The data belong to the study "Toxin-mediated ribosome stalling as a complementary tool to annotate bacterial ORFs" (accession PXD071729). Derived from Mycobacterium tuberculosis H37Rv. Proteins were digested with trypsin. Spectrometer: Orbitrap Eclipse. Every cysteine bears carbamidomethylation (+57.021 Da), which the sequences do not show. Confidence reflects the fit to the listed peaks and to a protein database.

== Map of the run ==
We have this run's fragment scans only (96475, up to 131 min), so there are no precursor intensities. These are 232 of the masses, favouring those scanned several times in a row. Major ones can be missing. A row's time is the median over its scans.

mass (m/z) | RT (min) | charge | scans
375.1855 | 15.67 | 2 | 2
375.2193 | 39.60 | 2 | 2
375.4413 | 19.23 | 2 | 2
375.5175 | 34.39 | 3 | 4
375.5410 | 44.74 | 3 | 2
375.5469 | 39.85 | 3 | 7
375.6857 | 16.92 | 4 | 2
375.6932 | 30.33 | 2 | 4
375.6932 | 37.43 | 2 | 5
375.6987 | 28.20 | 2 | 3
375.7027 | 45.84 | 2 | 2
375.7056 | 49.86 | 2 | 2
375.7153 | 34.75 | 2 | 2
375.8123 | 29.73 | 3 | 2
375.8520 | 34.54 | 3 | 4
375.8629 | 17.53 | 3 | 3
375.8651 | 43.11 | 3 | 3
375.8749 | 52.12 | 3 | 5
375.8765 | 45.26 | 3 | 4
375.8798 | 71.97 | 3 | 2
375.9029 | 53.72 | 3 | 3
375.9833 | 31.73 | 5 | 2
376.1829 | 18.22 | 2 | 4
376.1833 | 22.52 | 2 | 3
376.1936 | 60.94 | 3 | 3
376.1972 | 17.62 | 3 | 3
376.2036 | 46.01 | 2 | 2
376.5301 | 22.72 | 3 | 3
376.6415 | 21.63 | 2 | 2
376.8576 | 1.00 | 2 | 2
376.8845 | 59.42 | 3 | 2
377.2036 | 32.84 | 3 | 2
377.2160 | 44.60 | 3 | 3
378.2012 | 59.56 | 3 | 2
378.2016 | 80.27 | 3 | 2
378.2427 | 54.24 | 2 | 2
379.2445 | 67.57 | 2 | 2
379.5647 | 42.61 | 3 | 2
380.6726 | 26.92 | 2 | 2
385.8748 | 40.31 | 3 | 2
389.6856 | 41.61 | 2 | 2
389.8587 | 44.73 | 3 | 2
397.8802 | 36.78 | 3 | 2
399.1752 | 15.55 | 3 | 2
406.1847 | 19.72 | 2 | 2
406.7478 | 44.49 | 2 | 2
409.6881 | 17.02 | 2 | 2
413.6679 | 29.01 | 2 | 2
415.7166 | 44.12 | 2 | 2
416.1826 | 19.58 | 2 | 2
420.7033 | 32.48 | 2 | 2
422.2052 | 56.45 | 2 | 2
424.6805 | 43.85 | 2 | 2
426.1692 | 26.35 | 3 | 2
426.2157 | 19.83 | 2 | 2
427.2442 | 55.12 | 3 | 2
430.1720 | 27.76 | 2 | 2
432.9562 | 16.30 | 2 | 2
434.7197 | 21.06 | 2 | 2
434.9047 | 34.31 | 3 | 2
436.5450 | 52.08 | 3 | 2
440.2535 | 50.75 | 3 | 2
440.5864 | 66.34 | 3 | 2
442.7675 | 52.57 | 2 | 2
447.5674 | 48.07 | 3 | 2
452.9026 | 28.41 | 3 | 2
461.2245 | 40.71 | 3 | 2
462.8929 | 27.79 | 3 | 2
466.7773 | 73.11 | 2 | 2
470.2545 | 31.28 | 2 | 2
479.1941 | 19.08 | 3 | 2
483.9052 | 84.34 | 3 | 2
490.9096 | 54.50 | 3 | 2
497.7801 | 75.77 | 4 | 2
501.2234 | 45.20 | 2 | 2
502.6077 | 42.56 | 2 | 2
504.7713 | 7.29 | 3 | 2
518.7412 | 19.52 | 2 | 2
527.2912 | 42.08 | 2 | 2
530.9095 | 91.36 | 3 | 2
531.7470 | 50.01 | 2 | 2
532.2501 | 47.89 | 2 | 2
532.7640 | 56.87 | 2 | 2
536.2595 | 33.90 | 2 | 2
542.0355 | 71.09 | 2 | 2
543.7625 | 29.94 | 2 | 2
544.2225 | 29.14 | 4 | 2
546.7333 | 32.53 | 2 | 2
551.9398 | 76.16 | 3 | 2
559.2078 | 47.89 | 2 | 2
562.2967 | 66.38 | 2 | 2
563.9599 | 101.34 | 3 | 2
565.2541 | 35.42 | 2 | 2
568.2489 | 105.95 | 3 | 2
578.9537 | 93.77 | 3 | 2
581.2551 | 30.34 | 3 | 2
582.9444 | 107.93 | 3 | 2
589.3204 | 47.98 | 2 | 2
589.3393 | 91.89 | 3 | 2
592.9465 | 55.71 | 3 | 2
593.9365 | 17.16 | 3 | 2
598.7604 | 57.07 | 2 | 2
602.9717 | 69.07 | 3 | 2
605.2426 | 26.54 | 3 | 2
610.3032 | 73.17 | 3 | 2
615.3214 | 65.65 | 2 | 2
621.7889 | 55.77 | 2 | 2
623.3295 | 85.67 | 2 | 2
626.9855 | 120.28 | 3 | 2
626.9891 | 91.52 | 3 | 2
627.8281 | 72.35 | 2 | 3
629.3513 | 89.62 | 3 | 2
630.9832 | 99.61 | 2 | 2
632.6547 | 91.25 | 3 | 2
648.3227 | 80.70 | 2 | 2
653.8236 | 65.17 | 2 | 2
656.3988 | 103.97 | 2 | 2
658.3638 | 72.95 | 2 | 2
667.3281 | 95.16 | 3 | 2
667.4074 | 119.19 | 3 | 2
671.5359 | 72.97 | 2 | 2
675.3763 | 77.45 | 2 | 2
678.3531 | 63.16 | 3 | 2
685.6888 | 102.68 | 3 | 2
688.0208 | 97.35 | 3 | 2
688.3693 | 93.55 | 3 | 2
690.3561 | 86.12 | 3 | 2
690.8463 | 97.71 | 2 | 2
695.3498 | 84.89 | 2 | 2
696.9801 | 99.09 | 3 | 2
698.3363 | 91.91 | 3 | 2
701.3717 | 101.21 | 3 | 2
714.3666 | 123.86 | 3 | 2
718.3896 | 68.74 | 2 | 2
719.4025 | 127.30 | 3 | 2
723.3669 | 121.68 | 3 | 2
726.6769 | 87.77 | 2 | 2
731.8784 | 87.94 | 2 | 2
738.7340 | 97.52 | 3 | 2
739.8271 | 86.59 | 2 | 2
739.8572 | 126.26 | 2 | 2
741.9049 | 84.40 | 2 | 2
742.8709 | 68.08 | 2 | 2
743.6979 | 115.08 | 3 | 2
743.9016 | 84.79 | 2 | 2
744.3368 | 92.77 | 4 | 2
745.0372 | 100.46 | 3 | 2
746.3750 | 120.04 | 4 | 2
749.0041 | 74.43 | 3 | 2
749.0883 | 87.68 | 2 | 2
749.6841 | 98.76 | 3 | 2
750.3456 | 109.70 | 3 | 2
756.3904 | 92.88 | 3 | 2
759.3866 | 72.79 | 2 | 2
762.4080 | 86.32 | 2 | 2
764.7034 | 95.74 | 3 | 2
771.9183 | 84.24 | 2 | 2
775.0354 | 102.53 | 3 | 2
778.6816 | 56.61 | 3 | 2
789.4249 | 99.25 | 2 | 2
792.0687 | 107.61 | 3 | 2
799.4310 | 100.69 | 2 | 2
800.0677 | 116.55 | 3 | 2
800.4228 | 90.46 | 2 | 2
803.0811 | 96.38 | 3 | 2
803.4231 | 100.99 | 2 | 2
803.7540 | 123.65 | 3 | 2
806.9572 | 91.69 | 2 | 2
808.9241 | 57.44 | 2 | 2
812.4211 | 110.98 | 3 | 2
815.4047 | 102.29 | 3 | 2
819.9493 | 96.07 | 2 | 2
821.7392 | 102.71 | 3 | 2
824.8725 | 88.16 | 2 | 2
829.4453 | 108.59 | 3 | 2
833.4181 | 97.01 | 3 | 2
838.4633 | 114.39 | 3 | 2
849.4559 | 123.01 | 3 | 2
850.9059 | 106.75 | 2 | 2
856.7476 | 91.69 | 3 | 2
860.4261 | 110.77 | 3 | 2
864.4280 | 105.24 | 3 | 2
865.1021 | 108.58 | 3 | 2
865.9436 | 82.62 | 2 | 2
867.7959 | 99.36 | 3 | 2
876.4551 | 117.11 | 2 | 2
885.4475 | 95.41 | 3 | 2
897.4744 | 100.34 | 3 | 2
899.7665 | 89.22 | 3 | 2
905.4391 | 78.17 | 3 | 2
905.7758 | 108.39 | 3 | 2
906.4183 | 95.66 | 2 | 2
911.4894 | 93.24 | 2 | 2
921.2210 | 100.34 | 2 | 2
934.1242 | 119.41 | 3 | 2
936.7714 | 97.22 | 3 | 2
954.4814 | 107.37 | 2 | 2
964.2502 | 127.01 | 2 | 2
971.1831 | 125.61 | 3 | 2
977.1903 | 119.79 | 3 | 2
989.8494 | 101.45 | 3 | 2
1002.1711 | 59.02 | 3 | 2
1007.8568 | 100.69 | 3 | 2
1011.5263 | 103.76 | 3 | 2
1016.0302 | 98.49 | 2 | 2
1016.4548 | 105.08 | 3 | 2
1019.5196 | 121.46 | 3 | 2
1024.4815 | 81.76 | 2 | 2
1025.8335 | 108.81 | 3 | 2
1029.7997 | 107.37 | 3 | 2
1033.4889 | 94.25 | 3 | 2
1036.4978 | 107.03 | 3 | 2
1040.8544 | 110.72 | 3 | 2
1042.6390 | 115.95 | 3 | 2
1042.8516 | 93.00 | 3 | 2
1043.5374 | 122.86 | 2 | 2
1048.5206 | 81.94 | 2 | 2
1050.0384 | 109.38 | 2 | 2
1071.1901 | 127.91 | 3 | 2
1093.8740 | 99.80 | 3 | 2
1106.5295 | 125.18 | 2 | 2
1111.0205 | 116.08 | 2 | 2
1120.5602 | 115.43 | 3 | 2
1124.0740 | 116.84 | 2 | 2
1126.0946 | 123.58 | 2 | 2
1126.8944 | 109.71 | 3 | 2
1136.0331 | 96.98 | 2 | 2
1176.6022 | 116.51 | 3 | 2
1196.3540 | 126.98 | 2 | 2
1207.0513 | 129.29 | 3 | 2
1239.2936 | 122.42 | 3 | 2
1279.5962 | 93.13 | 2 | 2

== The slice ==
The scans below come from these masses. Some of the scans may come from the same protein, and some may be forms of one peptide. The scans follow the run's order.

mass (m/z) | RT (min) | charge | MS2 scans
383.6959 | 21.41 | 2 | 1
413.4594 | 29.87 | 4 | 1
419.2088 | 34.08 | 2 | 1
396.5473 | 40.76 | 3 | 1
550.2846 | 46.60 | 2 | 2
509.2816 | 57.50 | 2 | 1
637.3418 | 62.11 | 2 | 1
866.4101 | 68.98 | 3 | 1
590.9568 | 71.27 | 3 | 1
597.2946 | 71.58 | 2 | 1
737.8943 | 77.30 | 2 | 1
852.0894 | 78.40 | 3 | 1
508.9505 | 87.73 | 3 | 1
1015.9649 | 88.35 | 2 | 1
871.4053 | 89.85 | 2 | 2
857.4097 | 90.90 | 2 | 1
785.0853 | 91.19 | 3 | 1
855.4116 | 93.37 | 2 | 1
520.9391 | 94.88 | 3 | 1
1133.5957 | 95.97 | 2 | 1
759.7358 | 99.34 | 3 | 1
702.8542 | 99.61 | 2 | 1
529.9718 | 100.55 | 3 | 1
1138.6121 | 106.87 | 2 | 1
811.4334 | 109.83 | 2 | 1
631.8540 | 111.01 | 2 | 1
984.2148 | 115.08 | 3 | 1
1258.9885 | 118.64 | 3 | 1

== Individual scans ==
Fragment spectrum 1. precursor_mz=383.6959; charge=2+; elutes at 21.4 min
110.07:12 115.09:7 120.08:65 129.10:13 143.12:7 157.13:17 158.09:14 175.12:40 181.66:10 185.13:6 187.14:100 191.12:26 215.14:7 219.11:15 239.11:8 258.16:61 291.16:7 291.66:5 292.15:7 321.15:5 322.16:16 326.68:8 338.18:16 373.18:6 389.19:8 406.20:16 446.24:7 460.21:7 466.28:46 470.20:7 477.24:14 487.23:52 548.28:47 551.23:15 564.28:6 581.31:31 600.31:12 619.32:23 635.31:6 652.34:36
Match: FAAASGSR [0.99]
Protein: Long-chain-fatty-acid--CoA ligase FadD13 (fadD12, O06831)
Peaks accounted for:
* 120.08 = imm. F
* 158.09 = y1-NH3
* 175.12 = y1
* 191.12 = a2
* 219.11 = b2
* 406.20 = y4
* 477.24 = y5
* 487.23 = b6-H2O
* 548.28 = y6
* 619.32 = y7

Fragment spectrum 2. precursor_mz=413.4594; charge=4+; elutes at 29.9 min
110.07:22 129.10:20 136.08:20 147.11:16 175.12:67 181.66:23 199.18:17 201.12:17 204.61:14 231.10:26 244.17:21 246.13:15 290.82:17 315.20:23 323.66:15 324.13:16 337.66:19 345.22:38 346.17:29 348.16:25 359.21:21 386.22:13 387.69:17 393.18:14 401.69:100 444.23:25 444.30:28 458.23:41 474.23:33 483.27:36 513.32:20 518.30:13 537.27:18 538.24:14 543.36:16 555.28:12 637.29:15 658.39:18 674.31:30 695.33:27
Match: NRHEHQLVVDTM[+15.9949]R [0.99]
Protein: Putative isochorismate synthase MenF (menF, P9WFW9)
Peaks accounted for:
* 110.07 = imm. H
* 175.12 = y1
* 204.61 = b3(2+)
* 337.66 = b5(2+)
* 359.21 = y3-CH4SO
* 393.18 = b6-NH3(2+)
* 401.69 = b6(2+)
* 458.23 = b7(2+)
* 474.23 = y4-CH4SO
* 538.24 = y4
* 637.29 = y5
* 674.31 = b5

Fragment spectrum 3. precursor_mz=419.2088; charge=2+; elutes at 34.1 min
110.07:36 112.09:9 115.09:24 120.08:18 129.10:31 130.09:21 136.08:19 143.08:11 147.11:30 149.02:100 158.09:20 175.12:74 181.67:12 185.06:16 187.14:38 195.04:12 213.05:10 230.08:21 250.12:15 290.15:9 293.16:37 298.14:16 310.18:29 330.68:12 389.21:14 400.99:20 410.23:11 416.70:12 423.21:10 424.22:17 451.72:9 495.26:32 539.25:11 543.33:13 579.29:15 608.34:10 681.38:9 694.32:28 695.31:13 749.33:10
Match: DNLANYK [0.99]
Protein: Long-chain-fatty-acid--CoA ligase FadD13 (fadD12, O06831)
Peaks accounted for:
* 129.10 = y1-H2O
* 130.09 = y1-NH3
* 136.08 = imm. Y
* 147.11 = y1
* 213.05 = b2-NH3
* 230.08 = b2
* 310.18 = y2
* 424.22 = y3
* 495.26 = y4
* 608.34 = y5

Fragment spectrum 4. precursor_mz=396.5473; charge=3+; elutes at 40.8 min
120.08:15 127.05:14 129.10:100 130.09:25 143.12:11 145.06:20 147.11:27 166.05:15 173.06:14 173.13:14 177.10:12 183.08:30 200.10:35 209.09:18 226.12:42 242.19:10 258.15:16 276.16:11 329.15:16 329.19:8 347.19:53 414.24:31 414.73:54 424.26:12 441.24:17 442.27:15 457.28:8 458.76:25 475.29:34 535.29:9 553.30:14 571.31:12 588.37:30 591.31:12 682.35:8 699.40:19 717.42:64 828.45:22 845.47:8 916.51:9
Match: DGVAQELKAEK [0.99]
Protein: Dihydrolipoyl dehydrogenase (lpdC, P9WHH9)
Peaks accounted for:
* 129.10 = y1-H2O
* 130.09 = y1-NH3
* 145.06 = a2
* 147.11 = y1
* 173.06 = b2
* 200.10 = internal AQ
* 242.19 = internal LK
* 258.15 = y2-H2O
* 276.16 = y2
* 329.15 = internal AQE
* 329.19 = y3-H2O
* 347.19 = y3
* 414.24 = y7-H2O(2+)
* 414.73 = y7-NH3(2+)
* 442.27 = internal ELKA
* 457.28 = y4-H2O
* 458.76 = y8(2+)
* 475.29 = y4
* 588.37 = y5
* 699.40 = y6-H2O
* 717.42 = y6
* 828.45 = y7-NH3
* 845.47 = y7
* 916.51 = y8

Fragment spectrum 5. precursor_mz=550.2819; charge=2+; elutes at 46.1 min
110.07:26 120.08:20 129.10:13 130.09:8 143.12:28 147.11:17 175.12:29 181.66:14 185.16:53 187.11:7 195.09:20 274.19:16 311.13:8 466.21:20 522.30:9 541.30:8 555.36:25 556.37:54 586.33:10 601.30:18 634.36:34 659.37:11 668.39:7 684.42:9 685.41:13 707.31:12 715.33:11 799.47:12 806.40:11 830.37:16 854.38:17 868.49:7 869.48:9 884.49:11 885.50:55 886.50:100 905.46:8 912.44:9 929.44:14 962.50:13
Match: HGVGDPSGFVK [0.99]
Protein: Dihydrolipoyl dehydrogenase (lpdC, P9WHH9)
Peaks accounted for:
* 110.07 = imm. H
* 120.08 = imm. F
* 129.10 = y1-H2O
* 130.09 = y1-NH3
* 147.11 = y1
* 195.09 = b2
* 466.21 = b5
* 634.36 = y6
* 707.31 = b8
* 806.40 = y8
* 854.38 = b9
* 905.46 = y9
* 962.50 = y10

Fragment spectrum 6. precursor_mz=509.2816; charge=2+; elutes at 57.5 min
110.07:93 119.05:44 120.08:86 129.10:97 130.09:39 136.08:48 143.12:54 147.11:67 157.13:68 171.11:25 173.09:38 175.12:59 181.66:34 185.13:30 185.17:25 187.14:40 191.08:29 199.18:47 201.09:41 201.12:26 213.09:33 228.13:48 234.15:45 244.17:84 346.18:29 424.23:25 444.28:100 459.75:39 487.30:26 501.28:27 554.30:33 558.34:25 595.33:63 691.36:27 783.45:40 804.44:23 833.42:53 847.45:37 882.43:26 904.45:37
Match: VAGVHFLM[+15.9949]K [0.99]
Protein: Dihydrolipoyl dehydrogenase (lpdC, P9WHH9)
Peaks accounted for:
* 110.07 = imm. H
* 120.08 = imm. F
* 129.10 = y1-H2O
* 130.09 = y1-NH3
* 143.12 = a2
* 147.11 = y1
* 171.11 = b2
* 228.13 = b3
* 346.18 = y5(2+)
* 424.23 = y7(2+)
* 459.75 = y8(2+)
* 554.30 = y4
* 691.36 = y5
* 783.45 = y7-CH4SO
* 847.45 = y7

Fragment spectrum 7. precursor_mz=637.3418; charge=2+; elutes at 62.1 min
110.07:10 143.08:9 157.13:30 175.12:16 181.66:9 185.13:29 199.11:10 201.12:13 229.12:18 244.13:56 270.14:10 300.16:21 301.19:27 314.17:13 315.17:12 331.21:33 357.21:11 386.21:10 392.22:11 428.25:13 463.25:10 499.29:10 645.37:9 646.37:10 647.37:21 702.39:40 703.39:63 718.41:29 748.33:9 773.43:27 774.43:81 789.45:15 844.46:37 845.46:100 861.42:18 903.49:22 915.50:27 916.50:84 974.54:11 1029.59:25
Match: LDAANAAALASSAK [0.99]
Protein: Putative isochorismate synthase MenF (menF, P9WFW9)
Peaks accounted for:
* 201.12 = a2
* 229.12 = b2
* 300.16 = b3
* 392.22 = y4
* 463.25 = y5
* 647.37 = y7
* 718.41 = y8
* 789.45 = y9
* 903.49 = y10
* 974.54 = y11
Apparently also in the isolation window: SGVLAAAGTVNGVR/2 at m/z 636.36, with y1 175.12, b3 244.13, y3 331.21, b4 357.21, b5 428.25, y6 645.37, y7 702.39, y8 773.43, y9 844.46, y10 915.50

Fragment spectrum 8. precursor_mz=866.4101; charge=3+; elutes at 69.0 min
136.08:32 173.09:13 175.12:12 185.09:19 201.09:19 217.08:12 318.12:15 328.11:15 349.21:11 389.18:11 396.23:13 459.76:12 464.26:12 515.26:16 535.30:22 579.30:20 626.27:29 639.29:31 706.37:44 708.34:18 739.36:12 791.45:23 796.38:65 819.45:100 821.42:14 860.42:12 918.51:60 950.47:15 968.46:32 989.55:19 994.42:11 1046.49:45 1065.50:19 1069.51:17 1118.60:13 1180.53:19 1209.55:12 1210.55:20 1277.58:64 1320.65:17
Match: AALAHAGGGIVAESDPDDELEETTTK [0.99]
Protein: Putative isochorismate synthase MenF (menF, P9WFW9)
Peaks accounted for:
* 173.09 = internal AE-CO
* 201.09 = internal AE
* 217.08 = internal ES
* 328.11 = internal DPD
* 349.21 = y3
* 459.76 = b11(2+)
* 464.26 = b5
* 535.30 = b6
* 579.30 = y5
* 639.29 = y11(2+)
* 706.37 = b9
* 708.34 = y6
* 791.45 = a10
* 819.45 = b10
* 821.42 = y7
* 918.51 = b11
* 950.47 = y8
* 989.55 = b12
* 1065.50 = y9
* 1118.60 = b13
* 1180.53 = y10
* 1277.58 = y11
* 1320.65 = b15
Apparently also in the isolation window: AGTERPFTGEYTDTTTAGIYQCR/3 at m/z 865.73, with y1 175.12, b5 515.26, y4 626.27, y5 739.36, y6 796.38, b8 860.42, y8 968.46, b10 1046.49, y9 1069.51, b11 1209.55

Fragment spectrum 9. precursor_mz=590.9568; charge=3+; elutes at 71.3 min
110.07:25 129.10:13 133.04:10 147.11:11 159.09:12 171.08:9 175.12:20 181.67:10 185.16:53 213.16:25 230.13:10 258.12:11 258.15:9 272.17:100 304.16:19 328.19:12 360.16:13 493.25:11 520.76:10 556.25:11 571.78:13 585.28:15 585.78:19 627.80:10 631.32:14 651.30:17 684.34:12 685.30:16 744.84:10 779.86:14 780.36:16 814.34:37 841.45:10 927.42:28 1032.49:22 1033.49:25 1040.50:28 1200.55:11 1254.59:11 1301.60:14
Match: IVAWTDEDHDLTVEK [0.90]
Protein: Long-chain-fatty-acid--CoA ligase FadD13 (fadD12, O06831)
Peaks accounted for:
* 110.07 = imm. H
* 129.10 = y1-H2O
* 147.11 = y1
* 159.09 = imm. W
* 185.16 = a2
* 213.16 = b2
* 230.13 = y4-NH3(2+)
* 258.15 = y2-H2O
* 651.30 = y11(2+)
* 779.86 = y13(2+)
* 780.36 = y13(2+) M+1
* 841.45 = y7
* 1200.55 = y10
* 1301.60 = y11

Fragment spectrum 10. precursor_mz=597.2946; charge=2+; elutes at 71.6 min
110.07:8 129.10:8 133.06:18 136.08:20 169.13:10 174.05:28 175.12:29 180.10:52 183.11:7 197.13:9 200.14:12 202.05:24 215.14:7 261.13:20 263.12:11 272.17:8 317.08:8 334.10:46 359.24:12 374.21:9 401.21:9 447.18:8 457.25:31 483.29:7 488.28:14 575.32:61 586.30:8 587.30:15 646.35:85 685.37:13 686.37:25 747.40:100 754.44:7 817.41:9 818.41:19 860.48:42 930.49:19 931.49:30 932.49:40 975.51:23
Match: W[+31.9898]DLTASELAR [0.90]
Protein: Dihydrolipoyl dehydrogenase (lpdC, P9WHH9)
Peaks accounted for:
* 175.12 = y1
* 197.13 = internal LT-H2O
* 215.14 = internal LT
* 334.10 = b2
* 359.24 = y3
* 447.18 = b3
* 488.28 = y4
* 575.32 = y5
* 646.35 = y6
* 747.40 = y7
* 860.48 = y8
* 975.51 = y9

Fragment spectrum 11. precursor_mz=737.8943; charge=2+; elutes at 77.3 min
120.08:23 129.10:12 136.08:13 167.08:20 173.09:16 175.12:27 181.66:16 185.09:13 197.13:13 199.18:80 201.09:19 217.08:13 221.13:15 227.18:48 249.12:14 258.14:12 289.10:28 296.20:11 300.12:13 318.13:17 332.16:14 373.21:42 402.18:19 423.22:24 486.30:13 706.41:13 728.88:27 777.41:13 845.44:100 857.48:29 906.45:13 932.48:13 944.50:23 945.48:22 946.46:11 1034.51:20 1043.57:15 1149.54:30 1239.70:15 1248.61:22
Match: LIVDGAEYQLPEK [0.99]
Protein: Putative FAD-containing monooxygenase MymA (mymA, P9WNF7)
Peaks accounted for:
* 129.10 = y1-H2O
* 136.08 = imm. Y
* 199.18 = a2
* 227.18 = b2
* 258.14 = y2-H2O
* 373.21 = y3
* 486.30 = y4
* 728.88 = precursor-H2O(2+)
* 777.41 = y6
* 906.45 = y7
* 1034.51 = y9
* 1149.54 = y10
* 1248.61 = y11
Apparently also in the isolation window: CQLLTADGDPVVVPGPHGPQR/3 at m/z 738.38, with y1 175.12, b2 289.10, b3 402.18, y8 845.44, y9 944.50, y10 1043.57, y12 1239.70

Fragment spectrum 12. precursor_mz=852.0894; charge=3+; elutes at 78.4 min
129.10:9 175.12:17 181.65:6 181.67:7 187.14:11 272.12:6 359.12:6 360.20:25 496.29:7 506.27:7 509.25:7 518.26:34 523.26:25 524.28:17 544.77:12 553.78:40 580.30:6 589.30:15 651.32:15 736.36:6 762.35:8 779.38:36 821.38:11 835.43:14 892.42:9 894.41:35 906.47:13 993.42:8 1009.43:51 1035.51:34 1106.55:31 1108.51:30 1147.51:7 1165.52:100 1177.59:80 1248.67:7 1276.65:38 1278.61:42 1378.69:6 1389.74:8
Match: TLATHPDVAEAAVIGVDDQQYGQR [0.99]
Protein: Long-chain-fatty-acid--CoA ligase FadD13 (fadD12, O06831)
Peaks accounted for:
* 175.12 = y1
* 187.14 = a2
* 272.12 = internal AEA
* 359.12 = internal DDQ
* 360.20 = y3
* 506.27 = b5-H2O
* 509.25 = b10-H2O(2+)
* 518.26 = b10(2+)
* 523.26 = y4
* 544.77 = b11-H2O(2+)
* 553.78 = b11(2+)
* 580.30 = b12-H2O(2+)
* 589.30 = b12(2+)
* 651.32 = y5
* 736.36 = b7
* 762.35 = y6-NH3
* 779.38 = y6
* 835.43 = b8
* 894.41 = y7
* 906.47 = b9
* 1009.43 = y8
* 1035.51 = b10
* 1106.55 = b11
* 1108.51 = y9
* 1147.51 = y10-H2O
* 1165.52 = y10
* 1177.59 = b12
* 1276.65 = b13
* 1278.61 = y11
* 1389.74 = b14

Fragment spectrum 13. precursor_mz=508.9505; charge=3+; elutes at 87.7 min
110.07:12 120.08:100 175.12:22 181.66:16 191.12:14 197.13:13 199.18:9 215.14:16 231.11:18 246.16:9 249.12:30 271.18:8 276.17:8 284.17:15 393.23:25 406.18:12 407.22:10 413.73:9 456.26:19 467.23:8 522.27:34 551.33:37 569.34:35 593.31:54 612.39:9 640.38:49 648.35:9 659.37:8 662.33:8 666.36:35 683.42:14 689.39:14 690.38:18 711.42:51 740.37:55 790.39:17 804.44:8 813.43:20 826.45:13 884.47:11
Match: ARDLLAAFDGPLHK isolated at M+1 [0.99]
Protein: Putative isochorismate synthase MenF (menF, P9WFW9)
Peaks accounted for:
* 110.07 = imm. H
* 120.08 = imm. F
* 276.17 = y5(2+)
* 284.17 = y2
* 407.22 = y7(2+)
* 456.26 = b4
* 551.33 = y5
* 569.34 = b5
* 612.39 = a6
* 640.38 = b6
* 648.35 = y6-H2O
* 666.36 = y6
* 683.42 = a7
* 711.42 = b7
* 813.43 = y7
* 884.47 = y8

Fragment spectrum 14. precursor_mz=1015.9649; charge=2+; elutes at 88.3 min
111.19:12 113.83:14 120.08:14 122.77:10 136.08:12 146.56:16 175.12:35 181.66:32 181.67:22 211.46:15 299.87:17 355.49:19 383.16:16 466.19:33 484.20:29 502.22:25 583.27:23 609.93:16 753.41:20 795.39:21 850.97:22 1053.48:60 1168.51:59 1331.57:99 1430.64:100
Match: EGVDTVVYDEEFSATVDR [0.90]
Protein: Long-chain-fatty-acid--CoA ligase FadD13 (fadD12, O06831)
Peaks accounted for:
* 120.08 = imm. F
* 136.08 = imm. Y
* 175.12 = y1
* 383.16 = b4-H2O
* 484.20 = b5-H2O
* 502.22 = b5
* 583.27 = b6-H2O
* 1053.48 = y9
* 1168.51 = y10
* 1331.57 = y11
* 1430.64 = y12

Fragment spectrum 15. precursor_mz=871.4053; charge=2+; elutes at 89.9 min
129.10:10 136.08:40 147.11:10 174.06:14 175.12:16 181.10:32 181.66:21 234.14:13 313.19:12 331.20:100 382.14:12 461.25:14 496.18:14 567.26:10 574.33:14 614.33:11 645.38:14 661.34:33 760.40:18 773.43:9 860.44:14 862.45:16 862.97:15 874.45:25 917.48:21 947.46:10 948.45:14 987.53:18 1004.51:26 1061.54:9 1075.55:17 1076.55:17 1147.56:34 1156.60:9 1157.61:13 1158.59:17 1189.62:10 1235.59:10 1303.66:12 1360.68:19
Match: YW[+31.9898]GGVCLNVGCIPSK [0.90]
Protein: Dihydrolipoyl dehydrogenase (lpdC, P9WHH9)
Peaks accounted for:
* 129.10 = y1-H2O
* 136.08 = imm. Y
* 147.11 = y1
* 234.14 = y2
* 313.19 = y3-H2O
* 331.20 = y3
* 382.14 = b2
* 496.18 = b4
* 661.34 = y6
* 760.40 = y7
* 874.45 = y8
* 987.53 = y9
* 1147.56 = y10
* 1303.66 = y12
* 1360.68 = y13

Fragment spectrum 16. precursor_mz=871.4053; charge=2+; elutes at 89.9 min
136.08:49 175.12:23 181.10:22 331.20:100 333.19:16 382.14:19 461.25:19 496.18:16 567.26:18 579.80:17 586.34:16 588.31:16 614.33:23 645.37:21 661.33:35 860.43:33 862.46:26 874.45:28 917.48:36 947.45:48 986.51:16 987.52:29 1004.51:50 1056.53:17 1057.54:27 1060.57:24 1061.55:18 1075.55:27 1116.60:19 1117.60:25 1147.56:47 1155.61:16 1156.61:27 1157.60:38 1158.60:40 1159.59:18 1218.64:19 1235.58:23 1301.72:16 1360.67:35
The same precursor as scan 15 and at about the same time. Recurring here: scan 15's b2, b4, y3, y6, y8, y9, y10 and y13.
Match: YW[+31.9898]GGVCLNVGCIPSK [0.90]
Protein: Dihydrolipoyl dehydrogenase (lpdC, P9WHH9)
Peaks accounted for:
* 136.08 = imm. Y
* 331.20 = y3
* 382.14 = b2
* 496.18 = b4
* 661.33 = y6
* 874.45 = y8
* 987.52 = y9
* 1147.56 = y10
* 1360.67 = y13

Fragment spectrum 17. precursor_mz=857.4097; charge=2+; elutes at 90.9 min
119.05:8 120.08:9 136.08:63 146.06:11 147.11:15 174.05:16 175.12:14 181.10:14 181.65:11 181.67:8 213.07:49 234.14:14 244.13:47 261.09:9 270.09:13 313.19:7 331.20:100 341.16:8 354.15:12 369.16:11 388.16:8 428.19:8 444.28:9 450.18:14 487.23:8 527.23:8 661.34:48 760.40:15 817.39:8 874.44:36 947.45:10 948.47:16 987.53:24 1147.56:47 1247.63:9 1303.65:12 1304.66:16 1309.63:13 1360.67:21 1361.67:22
Against scan 15, the neutral mass is about 27.99 Da lighter. The peaks in common include that scan's y3, y6, y7, y8, y9, y10, y12 and y13. Moved by the same mass: that scan's b2 to 354.15.
Match: YW[+3.9949]GGVCLNVGCIPSK [0.90]
Protein: Dihydrolipoyl dehydrogenase (lpdC, P9WHH9)
Peaks accounted for:
* 136.08 = imm. Y
* 147.11 = y1
* 234.14 = y2
* 313.19 = y3-H2O
* 331.20 = y3
* 354.15 = b2
* 388.16 = internal CLN
* 428.19 = internal GCIP
* 444.28 = y4
* 450.18 = b4-H2O
* 487.23 = internal VCLN
* 661.34 = y6
* 760.40 = y7
* 874.44 = y8
* 987.53 = y9
* 1147.56 = y10
* 1303.65 = y12
* 1360.67 = y13
* 1361.67 = y13 M+1

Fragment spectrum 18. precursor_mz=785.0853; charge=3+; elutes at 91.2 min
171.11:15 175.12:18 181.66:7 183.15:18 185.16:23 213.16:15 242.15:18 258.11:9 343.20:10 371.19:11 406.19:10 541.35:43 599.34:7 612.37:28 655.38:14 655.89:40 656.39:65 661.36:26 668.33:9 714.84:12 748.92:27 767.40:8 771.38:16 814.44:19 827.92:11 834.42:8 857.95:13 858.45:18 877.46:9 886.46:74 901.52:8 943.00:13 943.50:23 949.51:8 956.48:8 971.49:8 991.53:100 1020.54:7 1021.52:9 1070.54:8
Match: no peptide assigned

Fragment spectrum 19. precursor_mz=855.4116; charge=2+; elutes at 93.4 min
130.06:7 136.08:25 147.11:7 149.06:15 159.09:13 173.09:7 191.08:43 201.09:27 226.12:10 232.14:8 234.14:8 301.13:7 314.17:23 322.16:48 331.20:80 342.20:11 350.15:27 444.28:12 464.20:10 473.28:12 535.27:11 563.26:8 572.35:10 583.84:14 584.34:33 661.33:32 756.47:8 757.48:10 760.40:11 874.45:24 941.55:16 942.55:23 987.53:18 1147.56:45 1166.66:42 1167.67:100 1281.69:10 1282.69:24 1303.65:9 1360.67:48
Compared with scan 17, the neutral mass is about 4.00 Da lighter. Recurring here: that scan's y4, y6, y7, y8, y9, y10, y12 and y13. Shifted by that mass: scan 17's b2 to 350.15.
Match: YWGGVCLNVGCIPSK [0.99]
Protein: Dihydrolipoyl dehydrogenase (lpdC, P9WHH9)
Peaks accounted for:
* 136.08 = imm. Y
* 147.11 = y1
* 159.09 = imm. W
* 234.14 = y2
* 301.13 = internal WGG
* 314.17 = y3-NH3
* 322.16 = a2
* 331.20 = y3
* 350.15 = b2
* 444.28 = y4
* 464.20 = b4
* 535.27 = a5
* 563.26 = b5
* 661.33 = y6
* 760.40 = y7
* 874.45 = y8
* 987.53 = y9
* 1147.56 = y10
* 1303.65 = y12
* 1360.67 = y13
Apparently also in the isolation window: AEILDPQGQAIVGALGR/2 at m/z 854.47, with b2 201.09, y2 232.14, y5 473.28, y6 572.35, y8 756.47, y10 941.55, y12 1166.66, y13 1281.69

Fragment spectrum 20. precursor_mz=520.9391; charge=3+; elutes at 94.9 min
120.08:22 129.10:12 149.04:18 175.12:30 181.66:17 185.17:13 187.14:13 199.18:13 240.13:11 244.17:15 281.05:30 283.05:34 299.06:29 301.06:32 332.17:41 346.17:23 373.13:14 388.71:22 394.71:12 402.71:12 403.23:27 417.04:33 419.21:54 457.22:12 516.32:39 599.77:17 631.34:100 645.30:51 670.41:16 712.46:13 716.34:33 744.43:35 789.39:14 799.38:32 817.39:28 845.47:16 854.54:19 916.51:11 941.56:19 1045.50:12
Match: RFDPEATLDLIDR [0.99]
Protein: Long-chain-fatty-acid--CoA ligase FadD13 (fadD12, O06831)
Peaks accounted for:
* 120.08 = imm. F
* 175.12 = y1
* 403.23 = y3
* 419.21 = b3
* 516.32 = y4
* 631.34 = y5
* 645.30 = b5
* 716.34 = b6
* 744.43 = y6
* 789.39 = a7
* 799.38 = b7-H2O
* 817.39 = b7
* 845.47 = y7
* 916.51 = y8
* 1045.50 = b9

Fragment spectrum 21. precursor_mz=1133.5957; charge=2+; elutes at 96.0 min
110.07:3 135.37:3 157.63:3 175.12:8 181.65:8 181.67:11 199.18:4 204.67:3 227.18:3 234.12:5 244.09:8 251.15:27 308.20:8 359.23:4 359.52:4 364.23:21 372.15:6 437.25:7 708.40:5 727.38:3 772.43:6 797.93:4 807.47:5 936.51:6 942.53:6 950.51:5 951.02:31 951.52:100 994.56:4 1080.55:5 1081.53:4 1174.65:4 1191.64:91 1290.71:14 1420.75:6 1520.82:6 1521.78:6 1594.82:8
Match: ILDQQFTEVPTGEVGTIYVR isolated at M+1 [0.90]
Protein: Long-chain-fatty-acid--CoA ligase FadD13 (fadD12, O06831)
Peaks accounted for:
* 175.12 = y1
* 199.18 = a2
* 227.18 = b2
* 372.15 = internal DQQ
* 437.25 = y3
* 708.40 = y6
* 727.38 = b6-H2O
* 807.47 = y7
* 936.51 = y8
* 1191.64 = y11
* 1290.71 = y12
* 1520.82 = y14

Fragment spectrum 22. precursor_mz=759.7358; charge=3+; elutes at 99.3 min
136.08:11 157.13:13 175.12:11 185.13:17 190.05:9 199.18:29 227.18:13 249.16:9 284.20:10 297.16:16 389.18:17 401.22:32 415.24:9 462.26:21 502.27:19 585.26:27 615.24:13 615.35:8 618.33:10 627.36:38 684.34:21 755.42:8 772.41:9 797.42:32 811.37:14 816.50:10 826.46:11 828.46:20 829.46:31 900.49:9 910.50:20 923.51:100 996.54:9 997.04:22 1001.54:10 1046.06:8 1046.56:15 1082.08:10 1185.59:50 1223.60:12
Match: VALEPLCEDLTIPAQPQLNR [0.90]
Protein: Putative isochorismate synthase MenF (menF, P9WFW9)
Peaks accounted for:
* 175.12 = y1
* 284.20 = b3
* 297.16 = internal PAQ
* 462.26 = y8(2+)
* 615.24 = internal PLCED
* 627.36 = y5
* 755.42 = y6
* 826.46 = y7
* 923.51 = y8
* 1223.60 = b11-H2O

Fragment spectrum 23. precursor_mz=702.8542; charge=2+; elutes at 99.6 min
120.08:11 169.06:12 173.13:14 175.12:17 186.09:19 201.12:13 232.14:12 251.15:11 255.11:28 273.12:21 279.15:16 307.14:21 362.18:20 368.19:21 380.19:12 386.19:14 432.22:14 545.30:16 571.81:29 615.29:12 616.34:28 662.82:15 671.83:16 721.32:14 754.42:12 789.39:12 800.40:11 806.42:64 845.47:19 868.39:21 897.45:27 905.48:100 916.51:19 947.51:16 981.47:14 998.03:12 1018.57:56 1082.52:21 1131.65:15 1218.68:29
Against scan 20, this peptide measures about 156.10 Da lighter. Shared peaks include scan 20's y1, y7 and y8.
Match: FDPEATLDLIDR [0.90]
Protein: Long-chain-fatty-acid--CoA ligase FadD13 (fadD12, O06831)
Peaks accounted for:
* 120.08 = imm. F
* 175.12 = y1
* 273.12 = y2-NH3
* 571.81 = y10(2+)
* 845.47 = y7
* 916.51 = y8

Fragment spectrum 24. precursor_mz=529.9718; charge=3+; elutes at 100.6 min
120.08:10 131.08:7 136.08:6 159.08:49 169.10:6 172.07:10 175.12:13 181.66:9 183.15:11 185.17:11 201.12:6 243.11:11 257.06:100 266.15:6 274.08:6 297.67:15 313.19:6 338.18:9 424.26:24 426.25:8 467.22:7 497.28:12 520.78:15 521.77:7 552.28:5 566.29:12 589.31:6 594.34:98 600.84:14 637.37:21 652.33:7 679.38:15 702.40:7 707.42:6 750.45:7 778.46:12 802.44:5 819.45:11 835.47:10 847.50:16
Match: GNALAAALQALPAGPPR [0.99]
Protein: Long-chain-fatty-acid--CoA ligase FadD13 (fadD12, O06831)
Peaks accounted for:
* 172.07 = b2
* 175.12 = y1
* 243.11 = b3
* 297.67 = y6(2+)
* 313.19 = internal ALQ
* 338.18 = b4-H2O
* 426.25 = y4
* 497.28 = y5
* 594.34 = y6
* 707.42 = y7
* 778.46 = y8
Apparently also in the isolation window: SADLPPAVGVLVEYR/3 at m/z 529.29, with y3 467.22, y4 566.29, b7 652.33, y5 679.38, y7 835.47

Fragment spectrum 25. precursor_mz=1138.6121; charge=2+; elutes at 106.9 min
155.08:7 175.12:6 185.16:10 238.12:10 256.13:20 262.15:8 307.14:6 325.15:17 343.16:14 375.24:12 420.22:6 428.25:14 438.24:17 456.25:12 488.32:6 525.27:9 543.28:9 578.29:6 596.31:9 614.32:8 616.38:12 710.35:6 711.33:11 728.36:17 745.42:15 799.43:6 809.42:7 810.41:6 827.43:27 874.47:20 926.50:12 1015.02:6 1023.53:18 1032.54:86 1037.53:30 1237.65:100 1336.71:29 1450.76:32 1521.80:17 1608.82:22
Match: LVPGTSLSANVVTYEEQILSR [0.99]
Protein: Dihydrolipoyl dehydrogenase (lpdC, P9WHH9)
Peaks accounted for:
* 155.08 = internal PG
* 175.12 = y1
* 185.16 = a2
* 238.12 = internal PGT-H2O
* 256.13 = internal PGT
* 262.15 = y2
* 343.16 = internal PGTS
* 375.24 = y3
* 456.25 = internal PGTSL
* 488.32 = y4
* 543.28 = internal PGTSLS
* 616.38 = y5
* 745.42 = y6
* 874.47 = y7
* 1023.53 = y19-H2O(2+)
* 1032.54 = y19(2+)
* 1037.53 = y8
* 1237.65 = y10
* 1336.71 = y11
* 1450.76 = y12
* 1521.80 = y13
* 1608.82 = y14

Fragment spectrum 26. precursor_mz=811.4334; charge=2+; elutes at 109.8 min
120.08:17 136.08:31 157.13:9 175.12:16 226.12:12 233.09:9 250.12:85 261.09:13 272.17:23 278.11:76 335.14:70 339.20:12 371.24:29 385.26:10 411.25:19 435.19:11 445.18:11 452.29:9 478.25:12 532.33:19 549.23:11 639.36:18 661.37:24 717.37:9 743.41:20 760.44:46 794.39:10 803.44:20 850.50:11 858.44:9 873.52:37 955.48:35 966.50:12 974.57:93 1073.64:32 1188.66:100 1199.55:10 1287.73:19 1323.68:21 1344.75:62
Match: NYGVDVTIVEFLPR [0.99]
Protein: Dihydrolipoyl dehydrogenase (lpdC, P9WHH9)
Peaks accounted for:
* 120.08 = imm. F
* 136.08 = imm. Y
* 175.12 = y1
* 250.12 = a2
* 261.09 = b2-NH3
* 272.17 = y2
* 278.11 = b2
* 335.14 = b3
* 385.26 = y3
* 435.19 = internal YGVD
* 532.33 = y4
* 549.23 = b5
* 661.37 = y5
* 743.41 = y6-NH3
* 760.44 = y6
* 873.52 = y7
* 974.57 = y8
* 1073.64 = y9
* 1188.66 = y10
* 1287.73 = y11
* 1344.75 = y12
Apparently also in the isolation window: ALVLDPQIILCDEPDSGLDPVR/3 at m/z 812.42, with y3 371.24, b8 850.50, y8 858.44, y9 955.48, y11 1199.55

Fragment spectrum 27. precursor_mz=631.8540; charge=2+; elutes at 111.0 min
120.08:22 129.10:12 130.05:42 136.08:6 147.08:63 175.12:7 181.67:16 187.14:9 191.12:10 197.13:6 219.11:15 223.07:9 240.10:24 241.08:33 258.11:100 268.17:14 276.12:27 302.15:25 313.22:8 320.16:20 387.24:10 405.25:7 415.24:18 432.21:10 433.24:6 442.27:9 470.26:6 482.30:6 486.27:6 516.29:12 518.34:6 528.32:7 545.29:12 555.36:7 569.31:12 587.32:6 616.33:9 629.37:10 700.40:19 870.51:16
Match: FATILTALGVEQ [0.99]
Protein: Putative isochorismate synthase MenF (menF, P9WFW9)
Peaks accounted for:
* 120.08 = imm. F
* 130.05 = y1-NH3
* 147.08 = y1
* 191.12 = a2
* 219.11 = b2
* 258.11 = y2-H2O
* 276.12 = y2
* 302.15 = b3-H2O
* 320.16 = b3
* 405.25 = a4
* 415.24 = b4-H2O
* 432.21 = y4
* 433.24 = b4
* 528.32 = b5-H2O
* 545.29 = y5
* 616.33 = y6
* 629.37 = b6-H2O
* 700.40 = b7-H2O
* 870.51 = b9-H2O

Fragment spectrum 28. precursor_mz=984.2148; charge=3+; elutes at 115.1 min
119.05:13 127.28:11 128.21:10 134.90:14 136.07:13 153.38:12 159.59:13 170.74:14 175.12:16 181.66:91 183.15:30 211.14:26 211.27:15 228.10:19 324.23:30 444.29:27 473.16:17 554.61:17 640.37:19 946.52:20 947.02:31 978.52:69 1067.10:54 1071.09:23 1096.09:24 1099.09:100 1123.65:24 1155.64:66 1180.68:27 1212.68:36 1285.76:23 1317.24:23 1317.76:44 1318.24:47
Match: SGTAPILLGALPFDVSRPAALM[+15.9949]VPDGVLR isolated at M+1 [0.60]
Protein: Putative isochorismate synthase MenF (menF, P9WFW9), if the peptide is right
Peaks accounted for:
* 175.12 = y1
* 228.10 = b3-H2O
* 324.23 = internal PIL
* 444.29 = y4
* 640.37 = b7
* 946.52 = y18-CH4SO(2+)
* 947.02 = y18-CH4SO(2+) M+1
* 978.52 = y18(2+)
* 1067.10 = y21-CH4SO(2+)
* 1099.09 = y21(2+)
* 1155.64 = y22(2+)
* 1317.24 = y25(2+)

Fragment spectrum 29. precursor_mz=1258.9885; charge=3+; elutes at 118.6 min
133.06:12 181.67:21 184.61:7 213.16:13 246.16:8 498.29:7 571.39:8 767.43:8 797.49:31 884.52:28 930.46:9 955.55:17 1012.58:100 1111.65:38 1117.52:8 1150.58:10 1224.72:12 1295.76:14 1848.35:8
Match: LVVADPTAYGYLVDLTSAGNDDTGAALVGASPELLVAR [0.90]
Protein: Putative isochorismate synthase MenF (menF, P9WFW9)
Peaks accounted for:
* 213.16 = b2
* 246.16 = y2
* 498.29 = b5
* 571.39 = y5
* 767.43 = b8
* 797.49 = y7
* 884.52 = y8
* 955.55 = y9
* 1012.58 = y10
* 1111.65 = y11
* 1150.58 = b11
* 1224.72 = y12
* 1295.76 = y13

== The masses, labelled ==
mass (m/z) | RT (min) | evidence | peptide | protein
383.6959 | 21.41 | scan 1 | FAAASGSR | fadD12
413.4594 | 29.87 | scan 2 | NRHEHQLVVDTM[+15.9949]R | menF
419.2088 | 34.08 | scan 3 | DNLANYK | fadD12
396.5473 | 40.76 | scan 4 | DGVAQELKAEK | lpdC
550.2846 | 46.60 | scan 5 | HGVGDPSGFVK | lpdC
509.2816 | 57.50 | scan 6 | VAGVHFLM[+15.9949]K | lpdC
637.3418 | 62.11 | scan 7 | LDAANAAALASSAK | menF
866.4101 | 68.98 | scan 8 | AALAHAGGGIVAESDPDDELEETTTK | menF
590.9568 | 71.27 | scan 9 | IVAWTDEDHDLTVEK | fadD12
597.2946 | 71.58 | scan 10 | W[+31.9898]DLTASELAR | lpdC
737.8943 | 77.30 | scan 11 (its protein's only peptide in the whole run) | LIVDGAEYQLPEK | mymA (rests on one peptide)
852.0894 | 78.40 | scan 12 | TLATHPDVAEAAVIGVDDQQYGQR | fadD12
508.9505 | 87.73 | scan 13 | ARDLLAAFDGPLHK isolated at M+1 | menF
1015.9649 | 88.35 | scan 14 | EGVDTVVYDEEFSATVDR | fadD12
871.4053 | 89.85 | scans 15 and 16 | YW[+31.9898]GGVCLNVGCIPSK | lpdC
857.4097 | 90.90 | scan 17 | YW[+3.9949]GGVCLNVGCIPSK | lpdC
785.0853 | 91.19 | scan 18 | unlabelled | -
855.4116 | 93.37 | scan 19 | YWGGVCLNVGCIPSK | lpdC
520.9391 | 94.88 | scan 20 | RFDPEATLDLIDR | fadD12
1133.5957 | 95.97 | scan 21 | ILDQQFTEVPTGEVGTIYVR isolated at M+1 | fadD12
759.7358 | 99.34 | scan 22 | VALEPLCEDLTIPAQPQLNR | menF
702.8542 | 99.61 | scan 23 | FDPEATLDLIDR | fadD12
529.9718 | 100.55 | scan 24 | GNALAAALQALPAGPPR | fadD12
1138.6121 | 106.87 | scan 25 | LVPGTSLSANVVTYEEQILSR | lpdC
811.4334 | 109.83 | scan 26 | NYGVDVTIVEFLPR | lpdC
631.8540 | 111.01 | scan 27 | FATILTALGVEQ | menF
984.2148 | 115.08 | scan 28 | SGTAPILLGALPFDVSRPAALM[+15.9949]VPDGVLR isolated at M+1 (uncertain) | menF, if the peptide is right
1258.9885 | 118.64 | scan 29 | LVVADPTAYGYLVDLTSAGNDDTGAALVGASPELLVAR | menF

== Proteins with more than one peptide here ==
- Scans 1, 3, 9, 12, 14, 20, 21, 23 and 24: 9 peptides of Long-chain-fatty-acid--CoA ligase FadD13 (fadD12, O06831). These scans cover residues 74-90, 135-152, 163-177, 265-277, 311-318, 373-392, 452-475 and 499-505 of its 535 residues.
- Scans 2, 7, 8, 13, 22, 27 and 29: 7 peptides of Putative isochorismate synthase MenF (menF, P9WFW9). These scans cover residues 106-119, 143-180, 202-248 and 335-372 of its 372 residues. Scan 28 may belong here too.
- Scans 4, 5, 6, 10, 15, 16, 17, 19, 25 and 26: 7 peptides of Dihydrolipoyl dehydrogenase (lpdC, P9WHH9). These scans cover residues 36-50, 94-102, 148-168, 192-205, 252-262, 386-396 and 429-438 of its 464 residues.